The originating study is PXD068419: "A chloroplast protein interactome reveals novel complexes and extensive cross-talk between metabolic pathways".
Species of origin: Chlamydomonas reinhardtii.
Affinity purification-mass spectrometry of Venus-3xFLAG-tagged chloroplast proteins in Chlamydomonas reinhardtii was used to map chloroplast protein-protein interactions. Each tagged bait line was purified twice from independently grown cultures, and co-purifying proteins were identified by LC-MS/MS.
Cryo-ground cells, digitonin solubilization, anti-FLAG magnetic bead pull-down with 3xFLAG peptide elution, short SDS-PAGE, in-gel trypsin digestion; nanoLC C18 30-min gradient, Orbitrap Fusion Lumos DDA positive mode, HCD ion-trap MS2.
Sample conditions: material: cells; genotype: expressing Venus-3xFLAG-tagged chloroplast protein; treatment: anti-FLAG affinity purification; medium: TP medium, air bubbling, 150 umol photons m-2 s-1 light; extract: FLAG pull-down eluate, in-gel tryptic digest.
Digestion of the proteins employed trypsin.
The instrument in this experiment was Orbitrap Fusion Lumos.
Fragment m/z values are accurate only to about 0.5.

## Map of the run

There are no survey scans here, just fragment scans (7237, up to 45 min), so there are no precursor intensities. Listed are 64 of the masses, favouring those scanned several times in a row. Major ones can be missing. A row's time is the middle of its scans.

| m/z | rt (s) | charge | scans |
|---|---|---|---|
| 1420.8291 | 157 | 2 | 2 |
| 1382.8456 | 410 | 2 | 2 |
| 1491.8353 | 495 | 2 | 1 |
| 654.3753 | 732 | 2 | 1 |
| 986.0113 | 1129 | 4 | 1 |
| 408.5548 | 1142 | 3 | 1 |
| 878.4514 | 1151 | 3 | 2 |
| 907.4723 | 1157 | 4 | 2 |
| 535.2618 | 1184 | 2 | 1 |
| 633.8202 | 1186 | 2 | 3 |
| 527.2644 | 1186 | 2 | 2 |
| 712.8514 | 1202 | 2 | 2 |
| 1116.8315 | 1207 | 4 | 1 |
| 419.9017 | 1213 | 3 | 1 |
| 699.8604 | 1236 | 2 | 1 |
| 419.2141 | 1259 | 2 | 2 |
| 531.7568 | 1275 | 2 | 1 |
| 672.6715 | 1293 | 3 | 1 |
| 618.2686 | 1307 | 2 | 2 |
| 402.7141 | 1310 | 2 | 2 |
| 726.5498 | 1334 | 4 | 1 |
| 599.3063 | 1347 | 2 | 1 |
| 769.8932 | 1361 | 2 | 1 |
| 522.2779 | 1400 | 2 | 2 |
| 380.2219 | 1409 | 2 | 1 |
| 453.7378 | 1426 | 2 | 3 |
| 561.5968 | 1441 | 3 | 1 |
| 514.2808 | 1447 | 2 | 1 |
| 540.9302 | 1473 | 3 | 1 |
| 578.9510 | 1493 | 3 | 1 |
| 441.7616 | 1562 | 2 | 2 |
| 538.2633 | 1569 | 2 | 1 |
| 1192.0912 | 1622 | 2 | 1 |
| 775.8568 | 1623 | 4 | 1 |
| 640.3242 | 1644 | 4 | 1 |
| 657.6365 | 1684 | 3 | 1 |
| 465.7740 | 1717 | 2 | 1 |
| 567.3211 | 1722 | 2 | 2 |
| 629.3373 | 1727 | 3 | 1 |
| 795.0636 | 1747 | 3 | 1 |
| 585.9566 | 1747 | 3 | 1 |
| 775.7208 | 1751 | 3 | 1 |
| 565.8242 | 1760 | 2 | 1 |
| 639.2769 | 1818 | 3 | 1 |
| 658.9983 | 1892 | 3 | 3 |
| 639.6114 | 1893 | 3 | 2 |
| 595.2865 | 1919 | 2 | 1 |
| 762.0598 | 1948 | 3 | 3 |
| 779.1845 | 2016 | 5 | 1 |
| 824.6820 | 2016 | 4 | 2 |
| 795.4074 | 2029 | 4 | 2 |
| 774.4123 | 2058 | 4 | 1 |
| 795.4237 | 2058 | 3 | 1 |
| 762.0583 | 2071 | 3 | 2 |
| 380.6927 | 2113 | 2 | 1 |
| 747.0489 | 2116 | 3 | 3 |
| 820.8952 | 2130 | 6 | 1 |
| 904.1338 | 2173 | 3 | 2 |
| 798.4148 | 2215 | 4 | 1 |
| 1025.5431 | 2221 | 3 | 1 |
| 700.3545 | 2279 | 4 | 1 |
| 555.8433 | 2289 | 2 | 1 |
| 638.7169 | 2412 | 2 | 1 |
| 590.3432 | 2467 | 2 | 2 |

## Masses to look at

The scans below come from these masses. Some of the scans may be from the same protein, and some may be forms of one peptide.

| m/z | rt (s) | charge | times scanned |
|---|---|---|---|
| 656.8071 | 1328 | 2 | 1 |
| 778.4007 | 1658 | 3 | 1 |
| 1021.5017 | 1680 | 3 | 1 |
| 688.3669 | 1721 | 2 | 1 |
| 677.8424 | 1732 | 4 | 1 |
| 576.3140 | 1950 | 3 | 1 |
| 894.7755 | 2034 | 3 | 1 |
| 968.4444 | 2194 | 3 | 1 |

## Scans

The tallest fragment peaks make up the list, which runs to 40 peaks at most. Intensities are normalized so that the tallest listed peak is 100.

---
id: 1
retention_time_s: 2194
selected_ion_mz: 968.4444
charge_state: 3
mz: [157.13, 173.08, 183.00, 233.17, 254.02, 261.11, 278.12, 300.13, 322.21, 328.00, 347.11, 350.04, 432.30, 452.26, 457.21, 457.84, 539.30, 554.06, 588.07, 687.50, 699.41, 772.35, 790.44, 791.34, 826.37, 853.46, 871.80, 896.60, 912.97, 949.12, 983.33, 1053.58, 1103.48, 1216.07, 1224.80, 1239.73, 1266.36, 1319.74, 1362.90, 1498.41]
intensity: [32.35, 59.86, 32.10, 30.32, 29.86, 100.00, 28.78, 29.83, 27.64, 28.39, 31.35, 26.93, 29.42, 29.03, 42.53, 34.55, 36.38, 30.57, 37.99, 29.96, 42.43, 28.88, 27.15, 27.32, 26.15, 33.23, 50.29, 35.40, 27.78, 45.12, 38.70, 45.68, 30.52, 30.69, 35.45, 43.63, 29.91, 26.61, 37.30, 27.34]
Potential peptides:
1. RGPAAAAGGGSSGSGGGGGGGGSGGGGSGGGSRLSDGR, low
Matched peaks: 157.13: y1-H2O; 347.11: y3; 772.35: y7-H2O; 790.44: y7; 853.46: b11 or y22^2; 871.80: b25^2

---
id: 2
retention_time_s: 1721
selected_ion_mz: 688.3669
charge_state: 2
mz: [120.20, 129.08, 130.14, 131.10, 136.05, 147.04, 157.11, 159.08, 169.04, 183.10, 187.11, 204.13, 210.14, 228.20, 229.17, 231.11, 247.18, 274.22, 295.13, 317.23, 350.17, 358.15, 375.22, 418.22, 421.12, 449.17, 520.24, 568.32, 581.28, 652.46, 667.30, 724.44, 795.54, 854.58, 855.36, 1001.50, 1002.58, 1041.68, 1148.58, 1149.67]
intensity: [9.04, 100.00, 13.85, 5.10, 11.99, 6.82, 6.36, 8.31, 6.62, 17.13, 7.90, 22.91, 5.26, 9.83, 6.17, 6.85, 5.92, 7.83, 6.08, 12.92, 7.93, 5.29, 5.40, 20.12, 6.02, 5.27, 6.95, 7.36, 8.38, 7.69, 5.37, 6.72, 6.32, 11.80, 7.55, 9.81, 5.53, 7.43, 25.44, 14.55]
Potential peptides:
1. KVFFSDAYTLGK, high
Matched peaks: 120.20: immonium F; 129.08: y1-H2O; 136.05: immonium Y; 147.04: y1; 187.11: y2-NH3; 204.13: y2; 210.14: b2-H2O; 228.20: b2; 317.23: y3; 358.15: b3-NH3; 375.22: b3; 418.22: y4; 581.28: y5; 652.46: y6; 724.44: b6; 795.54: b7; 854.58: y8; 1001.50: y9; 1002.58: y9 13C; 1148.58: y10; 1149.67: y10 13C

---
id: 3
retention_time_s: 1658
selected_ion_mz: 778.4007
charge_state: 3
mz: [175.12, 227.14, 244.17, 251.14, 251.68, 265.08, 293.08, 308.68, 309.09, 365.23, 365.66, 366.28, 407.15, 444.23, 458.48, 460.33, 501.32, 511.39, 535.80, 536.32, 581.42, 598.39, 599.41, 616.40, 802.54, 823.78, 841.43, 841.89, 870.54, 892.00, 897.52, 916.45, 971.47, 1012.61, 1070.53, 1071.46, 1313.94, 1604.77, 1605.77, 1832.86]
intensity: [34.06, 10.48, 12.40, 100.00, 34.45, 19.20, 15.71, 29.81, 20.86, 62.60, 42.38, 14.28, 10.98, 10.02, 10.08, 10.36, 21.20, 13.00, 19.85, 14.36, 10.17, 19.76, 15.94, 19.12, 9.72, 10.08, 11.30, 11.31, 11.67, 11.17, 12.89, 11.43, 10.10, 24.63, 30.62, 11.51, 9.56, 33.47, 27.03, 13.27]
Potential peptides:
1. SDLERQNQEYQ[+0.9840]VLLDVRAR, medium
2. SDLERQ[+0.9840]NQEYQVLLDVRAR, very low
3. YENEVALRQSVEADINGLRR with an M+1 precursor, very low
Matched peaks for the leading candidate: 175.12: y1; 251.14: y4^2; 308.68: y5^2; 365.23: b6^2 or y6^2; 501.32: y4; 536.32: y9^2; 598.39: y5-H2O; 616.40: y5; 971.47: b8; 1070.53: y9; 1071.46: y9 13C; 1604.77: b13 or y13; 1832.86: b15

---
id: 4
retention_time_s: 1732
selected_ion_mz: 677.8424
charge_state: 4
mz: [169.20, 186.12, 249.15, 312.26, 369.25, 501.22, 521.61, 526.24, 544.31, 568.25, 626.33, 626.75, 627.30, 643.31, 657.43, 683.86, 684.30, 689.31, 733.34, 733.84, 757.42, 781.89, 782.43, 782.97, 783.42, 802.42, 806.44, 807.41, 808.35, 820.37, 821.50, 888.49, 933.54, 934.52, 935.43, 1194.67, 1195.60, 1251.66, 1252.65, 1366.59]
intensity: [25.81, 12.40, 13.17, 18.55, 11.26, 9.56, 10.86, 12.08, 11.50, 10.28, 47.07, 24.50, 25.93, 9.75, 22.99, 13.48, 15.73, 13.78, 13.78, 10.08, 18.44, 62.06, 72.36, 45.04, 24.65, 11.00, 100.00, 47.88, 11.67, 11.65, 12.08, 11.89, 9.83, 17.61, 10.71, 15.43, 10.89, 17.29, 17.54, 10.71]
Potential peptides:
1. LSADQAAYINVPVDGPYKPAHYRY, high
Matched peaks: 369.25: b4-H2O; 501.22: y3; 521.61: y13^3; 568.25: b6-H2O; 626.33: y10^2; 657.43: b7; 683.86: y11^2; 733.34: y12^2; 781.89: y13^2; 802.42: b8-H2O; 806.44: y6; 807.41: y6 13C; 820.37: b8; 933.54: b9; 934.52: y7; 935.43: y7 13C; 1194.67: y9; 1195.60: y9 13C; 1251.66: y10; 1366.59: y11

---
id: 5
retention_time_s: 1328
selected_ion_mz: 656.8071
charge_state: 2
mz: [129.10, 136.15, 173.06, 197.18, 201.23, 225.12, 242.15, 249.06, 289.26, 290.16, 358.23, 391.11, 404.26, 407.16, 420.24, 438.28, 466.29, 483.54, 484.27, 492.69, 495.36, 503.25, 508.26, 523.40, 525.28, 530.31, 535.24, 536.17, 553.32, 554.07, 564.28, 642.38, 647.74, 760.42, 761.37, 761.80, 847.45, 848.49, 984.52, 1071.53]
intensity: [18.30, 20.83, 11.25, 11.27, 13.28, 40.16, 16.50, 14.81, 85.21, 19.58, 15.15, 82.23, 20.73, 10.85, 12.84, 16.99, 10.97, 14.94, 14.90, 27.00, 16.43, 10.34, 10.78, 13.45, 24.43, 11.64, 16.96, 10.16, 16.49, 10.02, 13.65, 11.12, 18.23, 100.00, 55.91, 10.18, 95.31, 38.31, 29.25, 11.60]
Potential peptides:
1. AGLSHSPVC[+57.0215]N[+0.9840]GGR, fairly high
Matched peaks: 129.10: b2; 242.15: b3; 289.26: y3; 404.26: y4; 438.28: a5; 466.29: b5; 492.69: y9^2; 535.24: b6-H2O; 553.32: b6; 564.28: y5; 647.74: p-H2O^2; 760.42: y7; 761.37: y7 13C; 847.45: y8; 848.49: y8 13C; 984.52: y9; 1071.53: y10

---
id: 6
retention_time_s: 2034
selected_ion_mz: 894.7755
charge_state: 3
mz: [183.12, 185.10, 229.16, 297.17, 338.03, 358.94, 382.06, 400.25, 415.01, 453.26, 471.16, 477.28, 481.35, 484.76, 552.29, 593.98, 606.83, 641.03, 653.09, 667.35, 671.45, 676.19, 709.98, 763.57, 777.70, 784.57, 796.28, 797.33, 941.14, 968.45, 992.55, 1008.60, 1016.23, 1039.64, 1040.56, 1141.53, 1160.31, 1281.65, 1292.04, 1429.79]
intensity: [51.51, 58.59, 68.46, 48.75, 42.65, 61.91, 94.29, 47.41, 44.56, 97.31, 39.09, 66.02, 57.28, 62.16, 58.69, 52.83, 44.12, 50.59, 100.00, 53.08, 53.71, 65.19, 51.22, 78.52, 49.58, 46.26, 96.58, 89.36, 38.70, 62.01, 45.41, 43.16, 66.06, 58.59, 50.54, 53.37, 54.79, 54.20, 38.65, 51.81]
Potential peptides: unassigned

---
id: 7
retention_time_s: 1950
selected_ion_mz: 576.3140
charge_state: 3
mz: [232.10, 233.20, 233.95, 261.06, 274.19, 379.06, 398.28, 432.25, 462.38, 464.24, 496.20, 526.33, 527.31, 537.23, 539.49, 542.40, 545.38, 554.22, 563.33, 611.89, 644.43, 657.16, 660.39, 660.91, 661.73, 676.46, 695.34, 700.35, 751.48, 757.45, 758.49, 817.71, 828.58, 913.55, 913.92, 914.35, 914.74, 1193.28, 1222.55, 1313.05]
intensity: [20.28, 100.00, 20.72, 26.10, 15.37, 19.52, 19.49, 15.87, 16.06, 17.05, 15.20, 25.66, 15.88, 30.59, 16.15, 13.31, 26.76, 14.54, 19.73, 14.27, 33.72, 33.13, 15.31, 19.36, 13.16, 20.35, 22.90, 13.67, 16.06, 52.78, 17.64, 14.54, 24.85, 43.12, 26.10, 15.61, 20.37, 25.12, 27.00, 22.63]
Potential peptides:
1. FIFPDGHGVIVLAEGR, high
Matched peaks: 232.10: y2; 233.20: a2; 261.06: b2; 432.25: y4; 542.40: b10^2; 545.38: y5; 554.22: y11^2; 611.89: y12^2; 644.43: y6; 660.39: y13^2; 757.45: y7; 758.49: y7 13C; 913.55: y9; 1222.55: y12

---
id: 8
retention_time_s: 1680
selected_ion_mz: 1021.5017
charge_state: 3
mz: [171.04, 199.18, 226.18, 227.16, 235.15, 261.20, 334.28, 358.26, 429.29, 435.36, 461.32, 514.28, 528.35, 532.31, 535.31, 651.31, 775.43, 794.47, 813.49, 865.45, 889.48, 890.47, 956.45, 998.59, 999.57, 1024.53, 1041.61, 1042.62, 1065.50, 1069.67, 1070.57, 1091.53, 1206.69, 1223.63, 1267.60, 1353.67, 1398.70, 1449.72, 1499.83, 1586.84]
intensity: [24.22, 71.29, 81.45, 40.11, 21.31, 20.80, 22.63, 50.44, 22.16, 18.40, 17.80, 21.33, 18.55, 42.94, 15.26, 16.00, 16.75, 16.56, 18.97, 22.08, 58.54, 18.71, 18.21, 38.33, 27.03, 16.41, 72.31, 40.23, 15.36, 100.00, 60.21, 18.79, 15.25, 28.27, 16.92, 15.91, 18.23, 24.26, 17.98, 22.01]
Potential peptides:
1. LLSVERDANAPTMESPEPVHPSFEAPKN, fairly high
Matched peaks: 199.18: a2; 261.20: y2; 358.26: y3; 429.29: y4; 535.31: b10^2; 775.43: y7-NH3; 813.49: b7; 889.48: y8; 890.47: y8 13C; 998.59: b9; 999.57: b9 13C; 1041.61: a10; 1069.67: b10; 1070.57: b10 13C; 1267.60: b12; 1398.70: b13; 1499.83: a14; 1586.84: a15

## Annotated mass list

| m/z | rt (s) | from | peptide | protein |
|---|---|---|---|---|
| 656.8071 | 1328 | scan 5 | AGLSHSPVC[+57.0215]N[+0.9840]GGR | Pmp1 |
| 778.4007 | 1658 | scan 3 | SDLERQNQEYQ[+0.9840]VLLDVRAR (uncertain) | - |
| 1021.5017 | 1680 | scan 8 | LLSVERDANAPTMESPEPVHPSFEAPKN | Pmp1 |
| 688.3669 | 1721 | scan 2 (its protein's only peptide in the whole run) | KVFFSDAYTLGK | Uncharacterized protein (A0A2K3DCK1) (rests on one peptide) |
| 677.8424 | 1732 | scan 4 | LSADQAAYINVPVDGPYKPAHYRY | Adenosylhomocysteinase (A8IXE0) |
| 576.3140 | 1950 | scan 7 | FIFPDGHGVIVLAEGR | Adenosylhomocysteinase (A8IXE0) |
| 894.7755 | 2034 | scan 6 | unlabelled | - |
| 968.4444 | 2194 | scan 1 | RGPAAAAGGGSSGSGGGGGGGGSGGGGSGGGSRLSDGR (uncertain) | - |

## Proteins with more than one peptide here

- Scans 4 and 7: 2 peptides of Adenosylhomocysteinase (CHLRE_03g204250v5, A8IXE0). These scans cover residues 377-392 and 460-483 of its 483 residues.
- Scans 5 and 8: 2 peptides of LciB (Pmp1, Q0ZAI6). These scans cover residues 158-170 and 421-448 of its 448 residues.